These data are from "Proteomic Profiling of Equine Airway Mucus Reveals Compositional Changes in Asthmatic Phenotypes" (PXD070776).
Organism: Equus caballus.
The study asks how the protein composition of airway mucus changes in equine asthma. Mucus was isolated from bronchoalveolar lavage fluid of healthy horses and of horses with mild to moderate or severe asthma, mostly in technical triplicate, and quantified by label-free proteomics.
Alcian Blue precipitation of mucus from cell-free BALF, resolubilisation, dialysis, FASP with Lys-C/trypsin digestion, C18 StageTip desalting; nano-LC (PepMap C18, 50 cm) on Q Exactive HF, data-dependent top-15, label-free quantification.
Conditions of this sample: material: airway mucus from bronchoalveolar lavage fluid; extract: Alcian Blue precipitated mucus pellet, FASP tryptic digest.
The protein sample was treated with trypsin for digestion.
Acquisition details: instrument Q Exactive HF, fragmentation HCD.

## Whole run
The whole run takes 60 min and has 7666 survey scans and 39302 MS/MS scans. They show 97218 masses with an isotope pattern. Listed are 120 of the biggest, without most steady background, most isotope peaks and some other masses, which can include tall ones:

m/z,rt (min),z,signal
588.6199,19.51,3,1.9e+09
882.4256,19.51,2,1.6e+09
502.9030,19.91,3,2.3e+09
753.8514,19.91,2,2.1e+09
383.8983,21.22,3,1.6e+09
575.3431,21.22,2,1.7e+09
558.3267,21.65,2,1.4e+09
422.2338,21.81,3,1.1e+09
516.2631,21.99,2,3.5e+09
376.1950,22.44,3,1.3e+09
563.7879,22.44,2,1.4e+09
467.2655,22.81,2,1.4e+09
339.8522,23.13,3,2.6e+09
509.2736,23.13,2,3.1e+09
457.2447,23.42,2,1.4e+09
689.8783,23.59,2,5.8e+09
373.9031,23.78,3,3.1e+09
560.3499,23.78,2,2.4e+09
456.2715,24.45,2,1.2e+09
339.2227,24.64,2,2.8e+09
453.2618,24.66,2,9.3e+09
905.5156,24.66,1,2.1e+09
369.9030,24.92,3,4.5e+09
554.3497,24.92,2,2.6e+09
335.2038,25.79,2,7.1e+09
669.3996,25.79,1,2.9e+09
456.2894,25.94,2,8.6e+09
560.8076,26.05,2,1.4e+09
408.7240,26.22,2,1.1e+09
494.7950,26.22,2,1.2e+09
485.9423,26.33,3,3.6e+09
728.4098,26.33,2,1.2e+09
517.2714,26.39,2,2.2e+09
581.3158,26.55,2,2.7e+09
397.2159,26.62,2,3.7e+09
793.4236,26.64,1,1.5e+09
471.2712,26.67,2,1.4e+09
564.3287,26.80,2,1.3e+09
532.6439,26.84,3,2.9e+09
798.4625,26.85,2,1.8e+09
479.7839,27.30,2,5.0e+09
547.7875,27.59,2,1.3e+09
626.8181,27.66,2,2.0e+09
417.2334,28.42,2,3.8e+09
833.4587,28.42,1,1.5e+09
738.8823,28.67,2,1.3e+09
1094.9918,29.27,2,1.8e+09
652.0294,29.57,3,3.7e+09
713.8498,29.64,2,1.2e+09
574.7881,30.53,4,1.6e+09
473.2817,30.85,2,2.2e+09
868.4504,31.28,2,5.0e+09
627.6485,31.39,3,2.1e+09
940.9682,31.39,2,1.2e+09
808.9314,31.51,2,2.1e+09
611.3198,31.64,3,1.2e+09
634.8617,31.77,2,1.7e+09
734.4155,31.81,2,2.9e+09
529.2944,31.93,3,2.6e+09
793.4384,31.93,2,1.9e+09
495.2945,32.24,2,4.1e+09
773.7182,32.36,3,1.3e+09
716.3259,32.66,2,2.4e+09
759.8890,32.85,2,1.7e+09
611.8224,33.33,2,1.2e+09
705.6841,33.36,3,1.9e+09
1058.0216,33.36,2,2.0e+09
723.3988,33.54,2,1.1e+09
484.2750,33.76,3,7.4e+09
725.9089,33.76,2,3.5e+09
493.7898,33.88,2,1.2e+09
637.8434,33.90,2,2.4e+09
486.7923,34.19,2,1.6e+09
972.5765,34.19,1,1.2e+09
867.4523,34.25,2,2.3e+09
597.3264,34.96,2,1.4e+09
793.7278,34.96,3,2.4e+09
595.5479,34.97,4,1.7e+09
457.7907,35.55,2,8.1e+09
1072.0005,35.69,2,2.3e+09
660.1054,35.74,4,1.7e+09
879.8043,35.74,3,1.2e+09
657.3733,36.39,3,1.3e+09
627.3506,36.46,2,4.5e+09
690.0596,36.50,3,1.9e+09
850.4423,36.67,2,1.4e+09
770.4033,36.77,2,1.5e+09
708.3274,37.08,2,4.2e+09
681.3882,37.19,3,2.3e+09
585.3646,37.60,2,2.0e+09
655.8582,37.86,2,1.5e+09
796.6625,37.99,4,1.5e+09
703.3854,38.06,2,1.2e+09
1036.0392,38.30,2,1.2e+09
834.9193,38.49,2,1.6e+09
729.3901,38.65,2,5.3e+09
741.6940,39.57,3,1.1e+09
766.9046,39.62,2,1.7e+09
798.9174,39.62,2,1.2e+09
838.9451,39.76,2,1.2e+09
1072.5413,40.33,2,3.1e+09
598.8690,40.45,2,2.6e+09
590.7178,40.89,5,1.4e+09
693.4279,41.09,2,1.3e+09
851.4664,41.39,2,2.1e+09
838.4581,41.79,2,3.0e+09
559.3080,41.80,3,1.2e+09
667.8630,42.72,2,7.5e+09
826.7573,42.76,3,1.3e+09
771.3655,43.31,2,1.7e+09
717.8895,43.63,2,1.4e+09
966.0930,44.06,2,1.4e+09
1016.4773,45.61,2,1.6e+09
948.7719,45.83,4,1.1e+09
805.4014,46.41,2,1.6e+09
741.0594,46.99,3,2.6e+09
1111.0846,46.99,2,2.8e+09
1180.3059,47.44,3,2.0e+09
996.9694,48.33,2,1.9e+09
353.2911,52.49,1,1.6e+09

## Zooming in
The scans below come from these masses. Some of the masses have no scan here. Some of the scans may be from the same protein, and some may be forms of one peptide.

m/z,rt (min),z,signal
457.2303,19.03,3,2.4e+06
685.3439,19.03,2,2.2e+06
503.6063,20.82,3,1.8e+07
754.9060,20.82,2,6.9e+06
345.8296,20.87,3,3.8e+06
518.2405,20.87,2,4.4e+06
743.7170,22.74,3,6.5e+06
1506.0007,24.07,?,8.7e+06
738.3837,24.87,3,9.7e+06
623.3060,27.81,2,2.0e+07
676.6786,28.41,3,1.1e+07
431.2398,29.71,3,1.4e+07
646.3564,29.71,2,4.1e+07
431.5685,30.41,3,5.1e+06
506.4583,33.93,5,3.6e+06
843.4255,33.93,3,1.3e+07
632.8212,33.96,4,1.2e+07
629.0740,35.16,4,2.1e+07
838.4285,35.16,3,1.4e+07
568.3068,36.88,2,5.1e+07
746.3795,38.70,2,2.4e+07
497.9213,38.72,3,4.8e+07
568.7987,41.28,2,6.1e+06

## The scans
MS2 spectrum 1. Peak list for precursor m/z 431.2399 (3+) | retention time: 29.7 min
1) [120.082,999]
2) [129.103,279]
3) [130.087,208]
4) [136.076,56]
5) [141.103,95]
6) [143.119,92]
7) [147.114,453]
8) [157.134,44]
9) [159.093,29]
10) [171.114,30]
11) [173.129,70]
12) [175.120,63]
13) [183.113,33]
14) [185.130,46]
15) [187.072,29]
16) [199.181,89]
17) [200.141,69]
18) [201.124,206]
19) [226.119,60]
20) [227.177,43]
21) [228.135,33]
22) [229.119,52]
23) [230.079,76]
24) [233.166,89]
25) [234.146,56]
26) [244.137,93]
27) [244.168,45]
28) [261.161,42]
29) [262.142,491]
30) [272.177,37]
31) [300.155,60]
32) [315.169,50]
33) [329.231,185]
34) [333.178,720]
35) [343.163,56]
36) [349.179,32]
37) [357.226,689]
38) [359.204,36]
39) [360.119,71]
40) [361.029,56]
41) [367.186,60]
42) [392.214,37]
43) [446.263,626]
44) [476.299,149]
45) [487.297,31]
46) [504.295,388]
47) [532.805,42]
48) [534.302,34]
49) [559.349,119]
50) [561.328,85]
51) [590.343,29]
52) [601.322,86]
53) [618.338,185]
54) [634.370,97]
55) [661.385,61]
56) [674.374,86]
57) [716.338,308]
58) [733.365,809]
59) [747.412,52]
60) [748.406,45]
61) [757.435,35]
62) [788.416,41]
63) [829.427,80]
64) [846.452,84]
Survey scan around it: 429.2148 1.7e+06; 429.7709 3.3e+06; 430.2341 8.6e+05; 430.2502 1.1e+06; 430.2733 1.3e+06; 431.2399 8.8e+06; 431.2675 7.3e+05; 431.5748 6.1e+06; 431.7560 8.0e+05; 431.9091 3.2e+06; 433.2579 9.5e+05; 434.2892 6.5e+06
ID: RSLFNDLIADK - high, 99%
Protein: Alpha-2-macroglobulin (A2M, F6QAD8)
Identified fragments:
mz,ion
147.11,y1
262.14,y2
333.18,y3
446.26,y4
559.35,y5
674.37,y6
788.42,y7
357.23,b3
504.30,b4
618.34,b5
733.37,b6
367.19,b6 2+
846.45,b7
129.10,y1-H2O
130.09,y1-NH3
315.17,y3-H2O
716.34,b6-NH3
829.43,b7-NH3
329.23,a3
476.30,a4
590.34,a5
157.13,int(IA-CO)
173.13,int(SL-CO)
183.11,int(SL-H2O)
185.13,int(IA)
187.07,int(AD)
199.18,int(LI-CO)
201.12,int(SL)
227.18,int(LI)
229.12,int(DL)
230.08,int(ND)
233.17,int(LF-CO)
261.16,int(LF)
300.16,int(IAD)
343.16,int(NDL)
120.08,imm(F)

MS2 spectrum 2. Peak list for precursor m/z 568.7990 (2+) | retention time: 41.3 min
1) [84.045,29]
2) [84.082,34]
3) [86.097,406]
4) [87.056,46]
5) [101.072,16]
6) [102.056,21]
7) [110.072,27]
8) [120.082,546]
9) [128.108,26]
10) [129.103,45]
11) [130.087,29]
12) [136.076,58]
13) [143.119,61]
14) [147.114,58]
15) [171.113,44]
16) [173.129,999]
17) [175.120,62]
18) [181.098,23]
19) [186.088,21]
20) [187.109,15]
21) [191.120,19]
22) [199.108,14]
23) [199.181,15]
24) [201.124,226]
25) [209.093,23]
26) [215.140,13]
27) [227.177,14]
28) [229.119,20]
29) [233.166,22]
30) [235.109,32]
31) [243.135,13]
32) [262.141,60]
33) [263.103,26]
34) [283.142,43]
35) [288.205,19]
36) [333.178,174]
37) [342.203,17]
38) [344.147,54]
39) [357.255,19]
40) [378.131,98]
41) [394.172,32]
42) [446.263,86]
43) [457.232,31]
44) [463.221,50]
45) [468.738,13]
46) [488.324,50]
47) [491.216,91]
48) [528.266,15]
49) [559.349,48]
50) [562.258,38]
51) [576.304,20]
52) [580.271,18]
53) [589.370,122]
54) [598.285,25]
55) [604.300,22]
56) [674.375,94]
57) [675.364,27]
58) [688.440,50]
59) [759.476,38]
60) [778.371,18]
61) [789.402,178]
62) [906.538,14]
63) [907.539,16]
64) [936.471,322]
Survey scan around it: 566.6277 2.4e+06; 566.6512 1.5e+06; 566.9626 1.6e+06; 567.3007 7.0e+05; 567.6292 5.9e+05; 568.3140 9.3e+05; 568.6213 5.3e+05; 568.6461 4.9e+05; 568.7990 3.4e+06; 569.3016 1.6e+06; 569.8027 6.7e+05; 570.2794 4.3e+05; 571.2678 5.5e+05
Relative to scan 1, the neutral mass is about 155.11 Da lighter. The peaks in common include that scan's y1, y2, y3, y4, y5 and y6. Shifted by that mass: scan 1's b5 to 463.22 (b4 here).
ID: SLFN[Deamidated]DLIADK - high, 99%
Protein: Alpha-2-macroglobulin (A2M, F6QAD8)
Identified fragments:
mz,ion
147.11,y1
262.14,y2
333.18,y3
446.26,y4
559.35,y5
674.38,y6
789.40,y7
936.47,y8
468.74,y8 2+
201.12,b2
463.22,b4
129.10,y1-H2O
130.09,y1-NH3
173.13,a2
199.18,int(LI-CO)
227.18,int(LI)
229.12,int(DL)
235.11,int(FN[Deamidated]-CO)
263.10,int(FN[Deamidated])
342.20,int(DLI)
344.15,int(N[Deamidated]DL)
378.13,int(FN[Deamidated]D)
457.23,int(N[Deamidated]DLI)
491.22,int(LFN[Deamidated]D)
84.08,imm(K-NH3)
86.10,imm(L/I)
120.08,imm(F)

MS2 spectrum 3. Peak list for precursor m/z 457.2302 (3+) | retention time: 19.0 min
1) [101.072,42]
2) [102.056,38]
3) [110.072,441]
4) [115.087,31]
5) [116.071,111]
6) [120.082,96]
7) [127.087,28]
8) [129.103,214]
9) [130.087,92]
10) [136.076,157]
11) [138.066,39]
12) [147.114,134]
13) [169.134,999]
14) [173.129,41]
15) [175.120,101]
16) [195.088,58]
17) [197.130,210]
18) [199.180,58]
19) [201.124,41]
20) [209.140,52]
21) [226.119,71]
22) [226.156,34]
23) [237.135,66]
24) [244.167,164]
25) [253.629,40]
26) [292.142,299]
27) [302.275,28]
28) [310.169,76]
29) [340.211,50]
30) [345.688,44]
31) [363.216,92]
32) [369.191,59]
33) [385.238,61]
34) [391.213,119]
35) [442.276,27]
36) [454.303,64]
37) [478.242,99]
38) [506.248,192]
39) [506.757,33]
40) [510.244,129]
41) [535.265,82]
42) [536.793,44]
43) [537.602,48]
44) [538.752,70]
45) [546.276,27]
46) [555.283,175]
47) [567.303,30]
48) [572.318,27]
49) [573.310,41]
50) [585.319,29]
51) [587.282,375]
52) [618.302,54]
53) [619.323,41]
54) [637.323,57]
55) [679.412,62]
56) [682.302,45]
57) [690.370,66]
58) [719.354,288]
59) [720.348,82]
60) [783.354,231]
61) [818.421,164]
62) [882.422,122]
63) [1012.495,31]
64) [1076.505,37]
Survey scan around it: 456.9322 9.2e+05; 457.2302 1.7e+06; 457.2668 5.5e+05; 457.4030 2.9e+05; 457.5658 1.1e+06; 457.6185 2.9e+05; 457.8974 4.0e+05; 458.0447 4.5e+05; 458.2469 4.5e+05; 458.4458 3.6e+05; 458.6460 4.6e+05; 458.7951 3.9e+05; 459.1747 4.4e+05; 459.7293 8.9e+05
ID: PVPGHVTM[Oxidation]SIC[Carbamidomethyl]R - high, 99%
Protein: Alpha-2-macroglobulin (A2M, F6QAD8)
Identified fragments:
mz,ion
175.12,y1
535.27,y4
682.30,y5
783.35,y6
882.42,y7
510.24,y8 2+
1076.51,y9
538.75,y9 2+
587.28,y10 2+
197.13,b2
618.30,y5-CH4SO
719.35,y6-CH4SO
818.42,y7-CH4SO
478.24,y8-CH4SO 2+
506.76,y9-CH4SO 2+
555.28,y10-CH4SO 2+
169.13,a2
173.13,int(VT-CO)
195.09,int(GH)
201.12,int(VT)
209.14,int(HV-CO)
237.14,int(HV)
292.14,int(PGH)
391.21,int(VPGH)
110.07,imm(H)

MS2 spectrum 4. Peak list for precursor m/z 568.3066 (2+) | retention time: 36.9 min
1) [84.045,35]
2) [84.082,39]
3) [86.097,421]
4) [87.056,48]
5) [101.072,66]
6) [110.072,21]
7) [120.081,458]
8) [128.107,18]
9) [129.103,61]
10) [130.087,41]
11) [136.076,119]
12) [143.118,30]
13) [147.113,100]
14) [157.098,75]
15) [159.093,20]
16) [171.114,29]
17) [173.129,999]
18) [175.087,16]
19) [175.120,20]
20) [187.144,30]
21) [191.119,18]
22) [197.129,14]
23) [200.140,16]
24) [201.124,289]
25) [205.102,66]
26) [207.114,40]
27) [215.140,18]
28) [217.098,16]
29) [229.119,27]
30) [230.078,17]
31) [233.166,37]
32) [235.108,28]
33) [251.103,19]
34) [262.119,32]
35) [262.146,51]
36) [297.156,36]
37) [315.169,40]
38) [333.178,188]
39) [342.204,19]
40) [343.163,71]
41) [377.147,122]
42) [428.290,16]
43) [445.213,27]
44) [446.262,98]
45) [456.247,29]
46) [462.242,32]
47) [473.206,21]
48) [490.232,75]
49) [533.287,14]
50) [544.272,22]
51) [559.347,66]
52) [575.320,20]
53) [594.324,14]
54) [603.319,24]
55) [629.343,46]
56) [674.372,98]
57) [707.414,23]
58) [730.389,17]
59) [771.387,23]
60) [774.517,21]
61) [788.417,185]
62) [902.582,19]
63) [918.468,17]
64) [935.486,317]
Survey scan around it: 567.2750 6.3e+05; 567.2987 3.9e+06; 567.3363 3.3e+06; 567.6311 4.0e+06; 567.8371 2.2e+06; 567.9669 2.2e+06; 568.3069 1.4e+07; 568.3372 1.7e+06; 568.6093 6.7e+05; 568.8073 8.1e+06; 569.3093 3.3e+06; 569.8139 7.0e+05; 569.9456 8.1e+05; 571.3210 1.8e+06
Compared with scan 2, the neutral mass is about 0.98 Da lighter. Shared peaks include that scan's b2, y1, y3, y4, y5 and y6. Moved by the same mass: that scan's y7 to 788.42, y8 to 935.49.
ID: SLFNDLIADK - high, 99%
Protein: Alpha-2-macroglobulin (A2M, F6QAD8)
Identified fragments:
mz,ion
147.11,y1
333.18,y3
446.26,y4
559.35,y5
674.37,y6
788.42,y7
935.49,y8
201.12,b2
129.10,y1-H2O
130.09,y1-NH3
315.17,y3-H2O
771.39,y7-NH3
918.47,y8-NH3
445.21,b4-NH3
173.13,a2
229.12,int(DL)
230.08,int(ND)
262.12,int(FN)
342.20,int(DLI)
343.16,int(NDL)
377.15,int(FND)
456.25,int(NDLI)
490.23,int(LFND)
84.08,imm(K-NH3)
86.10,imm(L/I)
87.06,imm(N)
120.08,imm(F)

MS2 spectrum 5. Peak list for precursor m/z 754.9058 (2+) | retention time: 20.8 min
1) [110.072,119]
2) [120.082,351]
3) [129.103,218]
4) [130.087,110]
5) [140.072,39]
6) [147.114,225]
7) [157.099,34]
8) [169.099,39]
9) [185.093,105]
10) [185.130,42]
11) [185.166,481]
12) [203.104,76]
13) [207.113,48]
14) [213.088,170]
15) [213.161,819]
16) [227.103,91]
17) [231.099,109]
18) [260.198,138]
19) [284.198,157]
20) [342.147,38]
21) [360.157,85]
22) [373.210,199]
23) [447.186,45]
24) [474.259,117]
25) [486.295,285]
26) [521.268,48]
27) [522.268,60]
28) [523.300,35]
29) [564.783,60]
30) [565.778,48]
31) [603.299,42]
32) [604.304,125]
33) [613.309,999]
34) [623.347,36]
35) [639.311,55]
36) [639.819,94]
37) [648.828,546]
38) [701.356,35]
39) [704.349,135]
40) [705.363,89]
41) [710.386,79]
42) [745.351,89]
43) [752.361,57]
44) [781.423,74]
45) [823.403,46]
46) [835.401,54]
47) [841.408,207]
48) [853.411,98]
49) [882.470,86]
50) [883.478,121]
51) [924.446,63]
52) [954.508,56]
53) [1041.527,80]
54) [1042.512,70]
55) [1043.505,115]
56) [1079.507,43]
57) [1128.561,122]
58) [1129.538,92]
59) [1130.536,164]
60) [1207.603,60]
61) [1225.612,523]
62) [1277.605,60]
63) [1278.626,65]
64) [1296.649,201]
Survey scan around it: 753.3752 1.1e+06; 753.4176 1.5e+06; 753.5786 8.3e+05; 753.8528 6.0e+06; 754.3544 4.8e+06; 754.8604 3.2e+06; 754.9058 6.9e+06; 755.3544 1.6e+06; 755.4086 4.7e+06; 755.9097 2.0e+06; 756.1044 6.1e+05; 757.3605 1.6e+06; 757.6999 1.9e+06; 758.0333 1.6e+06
ID: VLAPSSLHTETPEK - high, 99%
Protein: Alpha-2-macroglobulin (A2M, F6QAD8)
Identified fragments:
mz,ion
147.11,y1
373.21,y3
474.26,y4
603.30,y5
704.35,y6
841.41,y7
1041.53,y9
521.27,y9 2+
1128.56,y10
564.78,y10 2+
1225.61,y11
613.31,y11 2+
1296.65,y12
648.83,y12 2+
213.16,b2
284.20,b3
129.10,y1-H2O
130.09,y1-NH3
823.40,y7-H2O
1207.60,y11-H2O
604.30,y11-H2O 2+
639.82,y12-H2O 2+
185.17,a2
157.10,int(PS-CO)
169.10,int(AP)
185.09,int(PS)
185.13,int(LA)
203.10,int(TE-CO)
213.09,int(TE-H2O)
227.10,int(PE)
231.10,int(TE)
522.27,int(PSSLH)
110.07,imm(H)

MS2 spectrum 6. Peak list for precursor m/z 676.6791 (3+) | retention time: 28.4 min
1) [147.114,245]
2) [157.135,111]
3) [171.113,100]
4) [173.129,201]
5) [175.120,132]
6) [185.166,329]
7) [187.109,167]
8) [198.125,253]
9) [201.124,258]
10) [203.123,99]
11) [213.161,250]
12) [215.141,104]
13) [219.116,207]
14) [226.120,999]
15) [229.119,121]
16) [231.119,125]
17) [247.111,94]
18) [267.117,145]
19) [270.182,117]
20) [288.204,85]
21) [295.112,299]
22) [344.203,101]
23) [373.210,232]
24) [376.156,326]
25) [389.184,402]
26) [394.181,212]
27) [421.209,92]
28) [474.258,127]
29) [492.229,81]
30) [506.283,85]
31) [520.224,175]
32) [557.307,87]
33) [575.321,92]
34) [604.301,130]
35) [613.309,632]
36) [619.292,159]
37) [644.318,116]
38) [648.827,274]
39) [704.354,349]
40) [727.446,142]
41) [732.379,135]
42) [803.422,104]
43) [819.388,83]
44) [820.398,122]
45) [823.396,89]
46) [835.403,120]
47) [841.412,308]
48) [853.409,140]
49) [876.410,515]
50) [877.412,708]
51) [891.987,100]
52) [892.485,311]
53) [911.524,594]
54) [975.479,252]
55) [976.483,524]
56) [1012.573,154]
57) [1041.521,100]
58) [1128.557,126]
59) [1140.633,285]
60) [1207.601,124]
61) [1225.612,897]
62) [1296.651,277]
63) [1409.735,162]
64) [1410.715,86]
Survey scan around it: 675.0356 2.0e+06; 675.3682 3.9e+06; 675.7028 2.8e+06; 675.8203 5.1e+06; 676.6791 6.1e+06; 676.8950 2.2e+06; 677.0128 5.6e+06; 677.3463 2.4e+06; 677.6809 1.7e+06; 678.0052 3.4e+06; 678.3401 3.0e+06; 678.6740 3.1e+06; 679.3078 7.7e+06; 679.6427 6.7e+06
Against scan 5, this peptide measures about 519.22 Da heavier. Shared peaks include that scan's y6, y7, y9, y10, y11, y11 2+, y12 and y12 2+. Shifted by that mass: scan 5's b2 to 732.38 (b6 here), b3 to 803.42 (b7 here).
ID: PQYMVLAPSSLHTETPEK - high, 99%
Protein: Alpha-2-macroglobulin (A2M, F6QAD8)
Identified fragments:
mz,ion
147.11,y1
373.21,y3
187.11,y3 2+
474.26,y4
704.35,y6
841.41,y7
421.21,y7 2+
1041.52,y9
1128.56,y10
1225.61,y11
613.31,y11 2+
1296.65,y12
648.83,y12 2+
1409.74,y13
226.12,b2
389.18,b3
520.22,b4
619.29,b5
732.38,b6
803.42,b7
229.12,y4-NH3 2+
823.40,y7-H2O
1207.60,y11-H2O
604.30,y11-H2O 2+
198.13,a2
492.23,a4
173.13,int(SL-CO)
185.17,int(VL-CO)
201.12,int(SL)
203.12,int(MV-CO)
213.16,int(VL)
231.12,int(MV)
267.12,int(YM-CO)
295.11,int(YM)
344.20,int(MVL)
394.18,int(YMV)

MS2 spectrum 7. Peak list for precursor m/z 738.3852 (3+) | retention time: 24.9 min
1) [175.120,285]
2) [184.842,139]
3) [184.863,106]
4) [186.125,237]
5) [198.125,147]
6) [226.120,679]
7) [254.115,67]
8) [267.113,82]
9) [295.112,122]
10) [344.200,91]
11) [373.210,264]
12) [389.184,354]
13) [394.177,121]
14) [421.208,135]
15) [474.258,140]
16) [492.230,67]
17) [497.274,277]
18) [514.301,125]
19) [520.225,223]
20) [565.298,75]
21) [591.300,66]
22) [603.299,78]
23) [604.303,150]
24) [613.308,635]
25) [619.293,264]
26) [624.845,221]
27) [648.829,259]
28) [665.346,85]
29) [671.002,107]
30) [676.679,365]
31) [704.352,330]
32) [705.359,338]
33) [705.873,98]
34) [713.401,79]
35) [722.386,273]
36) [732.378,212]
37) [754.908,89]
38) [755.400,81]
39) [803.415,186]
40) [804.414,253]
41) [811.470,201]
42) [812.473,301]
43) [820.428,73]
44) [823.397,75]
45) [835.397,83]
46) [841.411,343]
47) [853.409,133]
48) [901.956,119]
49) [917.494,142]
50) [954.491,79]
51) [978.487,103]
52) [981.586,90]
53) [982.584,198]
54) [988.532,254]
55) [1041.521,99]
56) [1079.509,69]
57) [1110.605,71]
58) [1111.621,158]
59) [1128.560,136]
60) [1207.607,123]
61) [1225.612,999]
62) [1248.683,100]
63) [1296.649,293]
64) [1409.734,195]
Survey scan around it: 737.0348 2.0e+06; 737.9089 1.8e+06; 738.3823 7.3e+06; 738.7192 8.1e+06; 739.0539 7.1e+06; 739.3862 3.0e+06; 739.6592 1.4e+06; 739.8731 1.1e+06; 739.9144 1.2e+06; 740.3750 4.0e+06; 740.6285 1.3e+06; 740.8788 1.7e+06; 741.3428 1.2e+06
Compared with scan 6, the neutral mass is about 185.12 Da heavier. Shared peaks include that scan's y7 2+, y9, y10, y11, y11 2+, y12, y12 2+ and y13. Shifted by that mass: scan 6's b5 to 804.41 (b7 here), b6 to 917.49 (b8 here), b7 to 988.53 (b9 here).
ID: GKPQYMVLAPSSLHTETPEK - high, 99%
Protein: Alpha-2-macroglobulin (A2M, F6QAD8)
Identified fragments:
mz,ion
373.21,y3
474.26,y4
603.30,y5
704.35,y6
841.41,y7
421.21,y7 2+
954.49,y8
1041.52,y9
1128.56,y10
1225.61,y11
613.31,y11 2+
1296.65,y12
648.83,y12 2+
1409.73,y13
754.91,y14 2+
820.43,y15 2+
901.96,y16 2+
676.68,y18 3+
186.13,b2
804.41,b7
917.49,b8
988.53,b9
755.40,b14 2+
823.40,y7-H2O
1207.61,y11-H2O
604.30,y11-H2O 2+
732.38,precursor-H2O 3+
198.13,int(PQ-CO)
226.12,int(PQ)
295.11,int(YM)
344.20,int(MVL)
389.18,int(PQY)
520.23,int(PQYM)
619.29,int(PQYMV)

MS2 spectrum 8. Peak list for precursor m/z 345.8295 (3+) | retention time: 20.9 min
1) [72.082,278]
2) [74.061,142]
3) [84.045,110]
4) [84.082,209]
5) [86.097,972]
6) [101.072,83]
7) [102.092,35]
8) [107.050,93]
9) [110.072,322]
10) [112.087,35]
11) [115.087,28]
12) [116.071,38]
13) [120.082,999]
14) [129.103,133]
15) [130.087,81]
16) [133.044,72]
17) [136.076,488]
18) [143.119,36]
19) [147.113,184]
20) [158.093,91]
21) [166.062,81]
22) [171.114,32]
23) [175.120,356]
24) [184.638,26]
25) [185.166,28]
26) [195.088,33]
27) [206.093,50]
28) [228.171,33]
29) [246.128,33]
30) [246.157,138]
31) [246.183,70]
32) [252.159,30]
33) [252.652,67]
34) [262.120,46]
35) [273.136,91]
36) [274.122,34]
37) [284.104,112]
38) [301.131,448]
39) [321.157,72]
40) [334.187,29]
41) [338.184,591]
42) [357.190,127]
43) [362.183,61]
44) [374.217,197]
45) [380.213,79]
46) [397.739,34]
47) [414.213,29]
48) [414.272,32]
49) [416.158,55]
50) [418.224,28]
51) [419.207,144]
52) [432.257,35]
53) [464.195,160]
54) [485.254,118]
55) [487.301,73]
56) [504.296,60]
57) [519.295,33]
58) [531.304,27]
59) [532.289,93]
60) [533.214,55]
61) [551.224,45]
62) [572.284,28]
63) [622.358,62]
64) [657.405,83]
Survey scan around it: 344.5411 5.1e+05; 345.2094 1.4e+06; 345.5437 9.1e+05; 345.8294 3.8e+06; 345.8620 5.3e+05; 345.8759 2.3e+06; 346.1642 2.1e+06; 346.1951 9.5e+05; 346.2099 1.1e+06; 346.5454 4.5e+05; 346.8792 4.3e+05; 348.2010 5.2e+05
ID: YHYSFYR - high, 98%
Protein: Alpha-2-macroglobulin (A2M, F6QAD8)
Identified fragments:
mz,ion
175.12,y1
338.18,y2
485.25,y3
572.28,y4
301.13,b2
464.20,b3
551.22,b4
158.09,y1-NH3
321.16,y2-NH3
533.21,b4-H2O
273.14,a2
110.07,imm(H)
112.09,imm(R-NH3)
120.08,imm(F)
136.08,imm(Y)

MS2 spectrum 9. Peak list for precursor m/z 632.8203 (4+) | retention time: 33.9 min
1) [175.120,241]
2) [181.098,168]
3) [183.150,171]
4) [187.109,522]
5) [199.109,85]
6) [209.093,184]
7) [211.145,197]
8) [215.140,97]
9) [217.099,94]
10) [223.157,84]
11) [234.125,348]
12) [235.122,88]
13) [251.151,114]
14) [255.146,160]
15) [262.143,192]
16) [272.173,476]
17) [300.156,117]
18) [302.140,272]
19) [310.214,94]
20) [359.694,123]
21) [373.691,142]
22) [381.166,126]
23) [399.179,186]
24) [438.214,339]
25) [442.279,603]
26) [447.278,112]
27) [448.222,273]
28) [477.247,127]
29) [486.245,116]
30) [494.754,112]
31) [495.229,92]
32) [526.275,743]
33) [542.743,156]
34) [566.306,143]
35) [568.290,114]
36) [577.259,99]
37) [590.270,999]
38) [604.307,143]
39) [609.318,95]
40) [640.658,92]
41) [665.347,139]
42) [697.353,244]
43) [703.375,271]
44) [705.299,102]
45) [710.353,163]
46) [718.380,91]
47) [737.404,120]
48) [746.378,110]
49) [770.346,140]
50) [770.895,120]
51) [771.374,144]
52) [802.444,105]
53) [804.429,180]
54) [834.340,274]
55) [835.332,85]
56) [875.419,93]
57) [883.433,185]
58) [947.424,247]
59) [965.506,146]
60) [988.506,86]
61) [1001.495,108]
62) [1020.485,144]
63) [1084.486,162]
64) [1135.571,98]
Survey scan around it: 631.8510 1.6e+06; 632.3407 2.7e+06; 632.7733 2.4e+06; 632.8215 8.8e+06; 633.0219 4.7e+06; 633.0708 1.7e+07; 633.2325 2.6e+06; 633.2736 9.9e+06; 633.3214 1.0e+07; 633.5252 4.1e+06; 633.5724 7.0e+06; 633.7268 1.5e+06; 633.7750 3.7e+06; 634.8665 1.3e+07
ID: NFHPLHELFPLVHIEDPGM[Oxidation]NR - high, 98%
Protein: Alpha-2-macroglobulin (A2M, F6QAD8)
Identified fragments:
mz,ion
175.12,y1
590.27,y5
705.30,y6
834.34,y7
947.42,y8
1084.49,y9
542.74,y9 2+
697.35,y12 2+
770.90,y13 2+
640.66,y16 3+
604.31,y20 4+
399.18,b3
609.32,b5
746.38,b6
373.69,b6 2+
875.42,b7
438.21,b7 2+
988.51,b8
494.75,b8 2+
1135.57,b9
568.29,b9 2+
526.28,y5-CH4SO
770.35,y7-CH4SO
1020.49,y9-CH4SO
665.35,y12-CH4SO 2+
883.43,y15-NH3 2+
381.17,b3-H2O
486.25,b8-NH3 2+
234.13,a2
718.38,a6
310.21,int(PLV)
477.25,int(PLHE)
737.40,int(PLHELF)

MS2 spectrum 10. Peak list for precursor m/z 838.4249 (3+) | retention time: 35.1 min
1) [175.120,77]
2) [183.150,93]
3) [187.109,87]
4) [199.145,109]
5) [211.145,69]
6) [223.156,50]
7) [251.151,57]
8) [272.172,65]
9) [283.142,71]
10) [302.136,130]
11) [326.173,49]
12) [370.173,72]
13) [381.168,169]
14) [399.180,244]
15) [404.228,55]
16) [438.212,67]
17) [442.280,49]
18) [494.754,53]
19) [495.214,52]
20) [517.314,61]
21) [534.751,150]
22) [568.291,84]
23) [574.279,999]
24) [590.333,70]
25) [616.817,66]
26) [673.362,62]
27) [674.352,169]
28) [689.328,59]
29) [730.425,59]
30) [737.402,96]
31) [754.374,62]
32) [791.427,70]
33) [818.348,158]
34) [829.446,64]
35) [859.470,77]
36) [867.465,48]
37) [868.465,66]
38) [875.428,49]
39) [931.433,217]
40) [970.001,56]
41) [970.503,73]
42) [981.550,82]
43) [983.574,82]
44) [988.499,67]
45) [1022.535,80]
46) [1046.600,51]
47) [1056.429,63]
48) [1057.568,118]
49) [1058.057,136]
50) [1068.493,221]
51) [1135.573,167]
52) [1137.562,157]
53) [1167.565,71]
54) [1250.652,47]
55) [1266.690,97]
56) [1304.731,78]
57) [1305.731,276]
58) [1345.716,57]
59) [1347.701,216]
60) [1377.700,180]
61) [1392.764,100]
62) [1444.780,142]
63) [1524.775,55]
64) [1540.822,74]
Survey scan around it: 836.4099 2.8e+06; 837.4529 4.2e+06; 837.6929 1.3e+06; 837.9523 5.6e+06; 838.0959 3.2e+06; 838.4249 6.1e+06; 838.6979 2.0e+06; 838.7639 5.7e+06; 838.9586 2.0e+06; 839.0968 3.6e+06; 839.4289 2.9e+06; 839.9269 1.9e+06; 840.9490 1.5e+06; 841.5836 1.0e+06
ID: NFHPLHELFPLVHIEDPGMNR at M+1 - high, 99%
Protein: Alpha-2-macroglobulin (A2M, F6QAD8)
Identified fragments:
mz,ion
175.12,y1
574.28,y5
818.35,y7
931.43,y8
1068.49,y9
534.75,y9 2+
1167.57,y10
1377.70,y12
1524.78,y13
399.18,b3
875.43,b7
438.21,b7 2+
988.50,b8
494.75,b8 2+
1135.57,b9
568.29,b9 2+
616.82,b10 2+
1345.72,b11
673.36,b11 2+
1444.78,b12
791.43,b13 2+
970.00,b16 2+
754.37,y13-NH3 2+
381.17,b3-H2O
183.15,int(PL-CO)
211.15,int(PL)
223.16,int(LH-CO)
251.15,int(LH)
590.33,int(PLHEL)
737.40,int(PLHELF)
970.50,b16 2+ M+1

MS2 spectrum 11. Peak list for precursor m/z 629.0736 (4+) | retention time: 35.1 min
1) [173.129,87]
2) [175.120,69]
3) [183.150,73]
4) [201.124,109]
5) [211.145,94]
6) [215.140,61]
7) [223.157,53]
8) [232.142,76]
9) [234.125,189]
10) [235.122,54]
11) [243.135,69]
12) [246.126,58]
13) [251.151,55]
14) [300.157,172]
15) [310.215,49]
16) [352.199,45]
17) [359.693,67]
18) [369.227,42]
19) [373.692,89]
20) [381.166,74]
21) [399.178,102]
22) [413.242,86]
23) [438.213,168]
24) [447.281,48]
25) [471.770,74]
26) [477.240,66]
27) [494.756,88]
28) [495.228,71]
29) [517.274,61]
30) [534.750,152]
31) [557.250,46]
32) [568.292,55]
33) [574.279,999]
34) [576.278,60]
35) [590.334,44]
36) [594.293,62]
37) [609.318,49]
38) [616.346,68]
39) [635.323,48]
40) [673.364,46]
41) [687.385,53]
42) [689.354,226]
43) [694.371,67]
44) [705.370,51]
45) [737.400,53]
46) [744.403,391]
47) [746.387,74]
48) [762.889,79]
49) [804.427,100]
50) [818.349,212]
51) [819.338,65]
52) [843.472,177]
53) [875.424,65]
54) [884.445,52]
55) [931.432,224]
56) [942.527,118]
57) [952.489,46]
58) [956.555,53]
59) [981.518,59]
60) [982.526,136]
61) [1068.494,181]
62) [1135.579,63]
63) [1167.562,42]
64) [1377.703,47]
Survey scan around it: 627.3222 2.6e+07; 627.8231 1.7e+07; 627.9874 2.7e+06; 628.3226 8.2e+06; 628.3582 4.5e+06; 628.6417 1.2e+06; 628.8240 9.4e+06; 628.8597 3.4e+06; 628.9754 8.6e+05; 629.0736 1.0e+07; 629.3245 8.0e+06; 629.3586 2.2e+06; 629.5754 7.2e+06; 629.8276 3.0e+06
ID: NFHPLHELFPLVHIEDPGMNR at M+1 - high, 99%
Protein: Alpha-2-macroglobulin (A2M, F6QAD8)
Identified fragments:
mz,ion
175.12,y1
574.28,y5
818.35,y7
931.43,y8
1068.49,y9
534.75,y9 2+
1167.56,y10
1377.70,y12
689.35,y12 2+
762.89,y13 2+
952.49,y16 2+
635.32,y16 3+
705.37,y18 3+
399.18,b3
609.32,b5
373.69,b6 2+
875.42,b7
438.21,b7 2+
494.76,b8 2+
1135.58,b9
568.29,b9 2+
673.36,b11 2+
557.25,y5-NH3
381.17,b3-H2O
234.13,a2
183.15,int(PL-CO)
211.15,int(PL)
215.14,int(EL-CO)
223.16,int(LH-CO)
235.12,int(HP)
243.14,int(EL)
251.15,int(LH)
310.22,int(PLV)
590.33,int(PLHEL)
737.40,int(PLHELF)

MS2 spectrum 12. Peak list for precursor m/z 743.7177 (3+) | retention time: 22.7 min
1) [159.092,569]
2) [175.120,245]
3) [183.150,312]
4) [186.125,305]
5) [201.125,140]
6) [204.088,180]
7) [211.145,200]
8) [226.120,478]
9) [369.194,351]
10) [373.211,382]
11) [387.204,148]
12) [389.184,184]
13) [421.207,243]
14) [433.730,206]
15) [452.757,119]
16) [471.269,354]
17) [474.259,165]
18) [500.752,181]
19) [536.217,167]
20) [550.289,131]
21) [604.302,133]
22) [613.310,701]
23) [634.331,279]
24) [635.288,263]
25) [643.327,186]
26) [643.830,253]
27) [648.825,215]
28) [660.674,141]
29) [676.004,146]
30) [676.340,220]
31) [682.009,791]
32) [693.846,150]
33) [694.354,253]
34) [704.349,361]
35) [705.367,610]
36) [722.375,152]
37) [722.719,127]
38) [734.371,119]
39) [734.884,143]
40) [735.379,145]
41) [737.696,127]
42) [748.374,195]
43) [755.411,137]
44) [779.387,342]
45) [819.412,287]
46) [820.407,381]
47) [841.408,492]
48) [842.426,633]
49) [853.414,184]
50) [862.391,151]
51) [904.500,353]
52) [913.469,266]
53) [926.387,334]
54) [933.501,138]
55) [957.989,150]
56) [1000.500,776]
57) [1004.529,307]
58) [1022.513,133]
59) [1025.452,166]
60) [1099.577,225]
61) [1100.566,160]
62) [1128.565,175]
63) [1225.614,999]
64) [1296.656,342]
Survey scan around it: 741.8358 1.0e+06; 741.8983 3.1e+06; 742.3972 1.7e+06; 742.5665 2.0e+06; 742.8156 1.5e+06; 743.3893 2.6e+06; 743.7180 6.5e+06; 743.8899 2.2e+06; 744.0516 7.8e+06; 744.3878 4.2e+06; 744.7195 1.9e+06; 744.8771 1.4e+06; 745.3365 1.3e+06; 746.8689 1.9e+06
Compared with scan 7, the neutral mass is about 16.00 Da heavier. The peaks in common include scan 7's y6, y7, y7 2+, y10, y11, y11 2+, y12 and y12 2+. Moved by the same mass, divided by the ion's charge: scan 7's b7 to 820.41, b9 to 1004.53, y18 3+ to 682.01.
ID: GKPQYM[Oxidation]VLAPSSLHTETPEK - fairly high, 90%
Protein: Alpha-2-macroglobulin (A2M, F6QAD8)
Identified fragments:
mz,ion
373.21,y3
474.26,y4
704.35,y6
841.41,y7
421.21,y7 2+
1128.57,y10
1225.61,y11
613.31,y11 2+
1296.66,y12
648.83,y12 2+
705.37,y13 2+
1022.51,y18 2+
682.01,y18 3+
186.13,b2
820.41,b7
1004.53,b9
604.30,y11-H2O 2+
819.41,y15-H2O 2+
389.18,int(PQY)
536.22,int(PQYM[Oxidation])
635.29,int(PQYM[Oxidation]V)
748.37,int(PQYM[Oxidation]VL)
Probable co-eluting peptide: VTWVSAHAYPAQR (2+), giving y1 175.12, b2 201.13, b3 387.20, y4 471.27, y5 634.33, y7 842.43, y8 913.47, y9 1000.50, y10 1099.58

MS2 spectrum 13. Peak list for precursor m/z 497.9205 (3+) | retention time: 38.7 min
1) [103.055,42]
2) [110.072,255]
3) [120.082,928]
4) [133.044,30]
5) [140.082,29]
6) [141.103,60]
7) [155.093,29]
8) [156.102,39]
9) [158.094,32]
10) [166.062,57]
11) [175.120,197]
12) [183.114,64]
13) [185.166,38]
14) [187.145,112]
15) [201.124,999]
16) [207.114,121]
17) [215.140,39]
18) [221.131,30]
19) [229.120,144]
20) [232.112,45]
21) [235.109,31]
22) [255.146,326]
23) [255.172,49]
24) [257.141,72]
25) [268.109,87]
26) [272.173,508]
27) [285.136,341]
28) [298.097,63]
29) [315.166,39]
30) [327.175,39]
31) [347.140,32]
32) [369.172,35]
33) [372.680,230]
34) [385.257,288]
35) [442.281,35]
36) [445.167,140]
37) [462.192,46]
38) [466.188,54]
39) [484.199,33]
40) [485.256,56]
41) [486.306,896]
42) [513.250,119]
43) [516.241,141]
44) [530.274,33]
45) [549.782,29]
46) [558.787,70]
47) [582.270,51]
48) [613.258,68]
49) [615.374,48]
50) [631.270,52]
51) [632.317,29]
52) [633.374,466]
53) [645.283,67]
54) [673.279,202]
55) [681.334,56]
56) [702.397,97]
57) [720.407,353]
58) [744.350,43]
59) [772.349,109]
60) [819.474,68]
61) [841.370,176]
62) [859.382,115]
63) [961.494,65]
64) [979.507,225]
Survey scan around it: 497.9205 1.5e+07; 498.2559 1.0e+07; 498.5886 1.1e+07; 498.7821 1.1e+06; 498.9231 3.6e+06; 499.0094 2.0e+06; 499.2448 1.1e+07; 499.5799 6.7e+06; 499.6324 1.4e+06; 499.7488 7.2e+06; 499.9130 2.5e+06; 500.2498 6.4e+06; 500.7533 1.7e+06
ID: DLFHC[Carbamidomethyl]VSFTLPR - high, 99%
Protein: Alpha-2-macroglobulin (A2M, F6QAD8)
Identified fragments:
mz,ion
175.12,y1
272.17,y2
385.26,y3
486.31,y4
633.37,y5
720.41,y6
819.47,y7
979.51,y8
558.79,y9 2+
632.32,y10 2+
229.12,b2
513.25,b4
673.28,b5
772.35,b6
859.38,b7
158.09,y1-NH3
255.15,y2-NH3
702.40,y6-H2O
961.49,y8-H2O
549.78,y9-H2O 2+
841.37,b7-H2O
201.12,a2
485.26,a4
645.28,a5
744.35,a6
187.15,int(TL-CO)
207.11,int(SF-CO)
215.14,int(TL)
235.11,int(SF)
257.14,int(FH-CO)
285.14,int(FH)
298.10,int(HC[Carbamidomethyl])
347.14,int(C[Carbamidomethyl]VS)
445.17,int(FHC[Carbamidomethyl])
484.20,int(HC[Carbamidomethyl]VS)
110.07,imm(H)
120.08,imm(F)
133.04,imm(C(cam))

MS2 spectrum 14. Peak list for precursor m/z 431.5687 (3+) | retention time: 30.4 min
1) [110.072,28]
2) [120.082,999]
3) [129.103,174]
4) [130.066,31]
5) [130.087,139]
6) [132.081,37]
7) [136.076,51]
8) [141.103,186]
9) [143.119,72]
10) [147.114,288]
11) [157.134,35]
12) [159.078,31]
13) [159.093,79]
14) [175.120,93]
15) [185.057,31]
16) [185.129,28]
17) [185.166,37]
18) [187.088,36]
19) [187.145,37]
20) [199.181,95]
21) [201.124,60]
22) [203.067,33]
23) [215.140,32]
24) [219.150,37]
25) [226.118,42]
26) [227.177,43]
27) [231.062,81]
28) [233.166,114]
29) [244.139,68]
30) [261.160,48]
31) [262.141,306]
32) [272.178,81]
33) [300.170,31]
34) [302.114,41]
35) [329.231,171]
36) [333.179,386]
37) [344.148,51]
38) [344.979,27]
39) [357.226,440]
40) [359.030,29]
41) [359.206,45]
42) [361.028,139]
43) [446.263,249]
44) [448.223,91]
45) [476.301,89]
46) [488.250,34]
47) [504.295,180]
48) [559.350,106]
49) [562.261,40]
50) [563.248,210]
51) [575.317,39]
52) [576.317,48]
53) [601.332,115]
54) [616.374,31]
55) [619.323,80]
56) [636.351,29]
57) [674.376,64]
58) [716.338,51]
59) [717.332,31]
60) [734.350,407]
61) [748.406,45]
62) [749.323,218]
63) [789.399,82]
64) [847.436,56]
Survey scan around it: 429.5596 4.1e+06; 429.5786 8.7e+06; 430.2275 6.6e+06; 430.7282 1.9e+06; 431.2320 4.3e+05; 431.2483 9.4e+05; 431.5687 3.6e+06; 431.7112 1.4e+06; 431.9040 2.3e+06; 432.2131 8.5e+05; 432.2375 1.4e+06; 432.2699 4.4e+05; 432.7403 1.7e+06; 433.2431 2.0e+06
Relative to scan 1, this peptide measures about 0.99 Da heavier. Shared peaks include that scan's b3, b4, y1, y2, y3, y4, y5 and y6. Moved by the same mass: that scan's b5 to 619.32, b6 to 734.35, b7 to 847.44, y7 to 789.40.
ID: RSLFN[Deamidated]DLIADK - high, 99%
Protein: Alpha-2-macroglobulin (A2M, F6QAD8)
Identified fragments:
mz,ion
147.11,y1
262.14,y2
333.18,y3
446.26,y4
559.35,y5
674.38,y6
789.40,y7
244.14,b2
357.23,b3
504.30,b4
619.32,b5
734.35,b6
847.44,b7
129.10,y1-H2O
130.09,y1-NH3
716.34,b6-H2O
329.23,a3
476.30,a4
157.13,int(IA-CO)
185.13,int(IA)
199.18,int(LI-CO)
201.12,int(SL)
203.07,int(N[Deamidated]D-CO)
227.18,int(LI)
231.06,int(N[Deamidated]D)
233.17,int(LF-CO)
261.16,int(LF)
344.15,int(N[Deamidated]DL)
120.08,imm(F)

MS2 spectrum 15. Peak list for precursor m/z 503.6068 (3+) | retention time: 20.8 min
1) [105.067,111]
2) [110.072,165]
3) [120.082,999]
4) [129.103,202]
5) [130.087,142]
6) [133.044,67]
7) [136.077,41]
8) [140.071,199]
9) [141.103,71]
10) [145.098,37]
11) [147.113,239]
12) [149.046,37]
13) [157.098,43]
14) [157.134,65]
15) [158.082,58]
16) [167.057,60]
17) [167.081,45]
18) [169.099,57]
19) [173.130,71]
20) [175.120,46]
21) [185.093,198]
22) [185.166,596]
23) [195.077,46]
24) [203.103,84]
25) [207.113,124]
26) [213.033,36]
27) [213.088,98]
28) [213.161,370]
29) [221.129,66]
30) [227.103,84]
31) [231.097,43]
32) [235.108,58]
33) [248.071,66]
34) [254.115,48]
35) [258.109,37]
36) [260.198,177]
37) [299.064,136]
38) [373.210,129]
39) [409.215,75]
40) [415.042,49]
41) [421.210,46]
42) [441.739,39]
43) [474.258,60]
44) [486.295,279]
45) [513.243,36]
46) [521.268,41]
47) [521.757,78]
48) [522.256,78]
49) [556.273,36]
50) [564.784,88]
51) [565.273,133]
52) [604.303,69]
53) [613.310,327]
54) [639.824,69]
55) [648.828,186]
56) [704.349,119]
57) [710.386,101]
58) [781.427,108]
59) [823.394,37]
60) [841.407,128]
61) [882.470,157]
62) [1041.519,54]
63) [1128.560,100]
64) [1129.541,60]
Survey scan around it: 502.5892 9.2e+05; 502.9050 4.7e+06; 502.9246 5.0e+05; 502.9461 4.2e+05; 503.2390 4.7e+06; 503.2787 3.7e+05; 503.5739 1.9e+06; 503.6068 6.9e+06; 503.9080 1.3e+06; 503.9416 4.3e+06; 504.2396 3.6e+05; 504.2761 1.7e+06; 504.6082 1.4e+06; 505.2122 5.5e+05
The same neutral mass as scan 5, at another charge and at about the same time. The peaks in common include that scan's y6, y7, y9, y9 2+, y10, y10 2+, y11 2+ and y12 2+.
ID: VLAPSSLHTETPEK - high, 99%
Protein: Alpha-2-macroglobulin (A2M, F6QAD8)
Identified fragments:
mz,ion
147.11,y1
373.21,y3
474.26,y4
704.35,y6
841.41,y7
421.21,y7 2+
1041.52,y9
521.27,y9 2+
1128.56,y10
564.78,y10 2+
613.31,y11 2+
648.83,y12 2+
213.16,b2
129.10,y1-H2O
130.09,y1-NH3
823.39,y7-H2O
556.27,y10-NH3 2+
604.30,y11-H2O 2+
639.82,y12-H2O 2+
185.17,a2
110.07,imm(H)

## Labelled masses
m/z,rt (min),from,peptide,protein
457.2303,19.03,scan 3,PVPGHVTM[Oxidation]SIC[Carbamidomethyl]R,A2M
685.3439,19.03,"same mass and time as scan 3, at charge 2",PVPGHVTM[Oxidation]SIC[Carbamidomethyl]R,A2M
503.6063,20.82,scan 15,VLAPSSLHTETPEK,A2M
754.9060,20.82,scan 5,VLAPSSLHTETPEK,A2M
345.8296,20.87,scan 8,YHYSFYR,A2M
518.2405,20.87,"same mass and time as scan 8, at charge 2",YHYSFYR,A2M
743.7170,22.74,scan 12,GKPQYM[Oxidation]VLAPSSLHTETPEK,A2M
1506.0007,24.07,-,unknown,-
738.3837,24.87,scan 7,GKPQYMVLAPSSLHTETPEK,A2M
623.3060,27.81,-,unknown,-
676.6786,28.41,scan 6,PQYMVLAPSSLHTETPEK,A2M
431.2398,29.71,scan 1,RSLFNDLIADK,A2M
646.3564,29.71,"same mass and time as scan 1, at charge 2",RSLFNDLIADK,A2M
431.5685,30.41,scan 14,RSLFN[Deamidated]DLIADK,A2M
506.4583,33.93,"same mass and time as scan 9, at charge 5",NFHPLHELFPLVHIEDPGM[Oxidation]NR,A2M
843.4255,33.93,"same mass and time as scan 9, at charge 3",NFHPLHELFPLVHIEDPGM[Oxidation]NR,A2M
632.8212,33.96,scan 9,NFHPLHELFPLVHIEDPGM[Oxidation]NR,A2M
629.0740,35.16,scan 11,NFHPLHELFPLVHIEDPGMNR at M+1,A2M
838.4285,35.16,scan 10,NFHPLHELFPLVHIEDPGMNR at M+1,A2M
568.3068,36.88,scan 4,SLFNDLIADK,A2M
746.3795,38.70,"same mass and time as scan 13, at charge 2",DLFHC[Carbamidomethyl]VSFTLPR,A2M
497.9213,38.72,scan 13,DLFHC[Carbamidomethyl]VSFTLPR,A2M
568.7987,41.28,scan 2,SLFN[Deamidated]DLIADK,A2M

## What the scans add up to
- Scans 1, 2, 3, 4, 5, 6, 7, 8, 9, 10, 11, 12, 13, 14 and 15: 9 peptides of Alpha-2-macroglobulin (A2M, F6QAD8). These scans cover residues 27-46, 71-93, 154-174, 259-270 and 272-278 of its 1467 residues.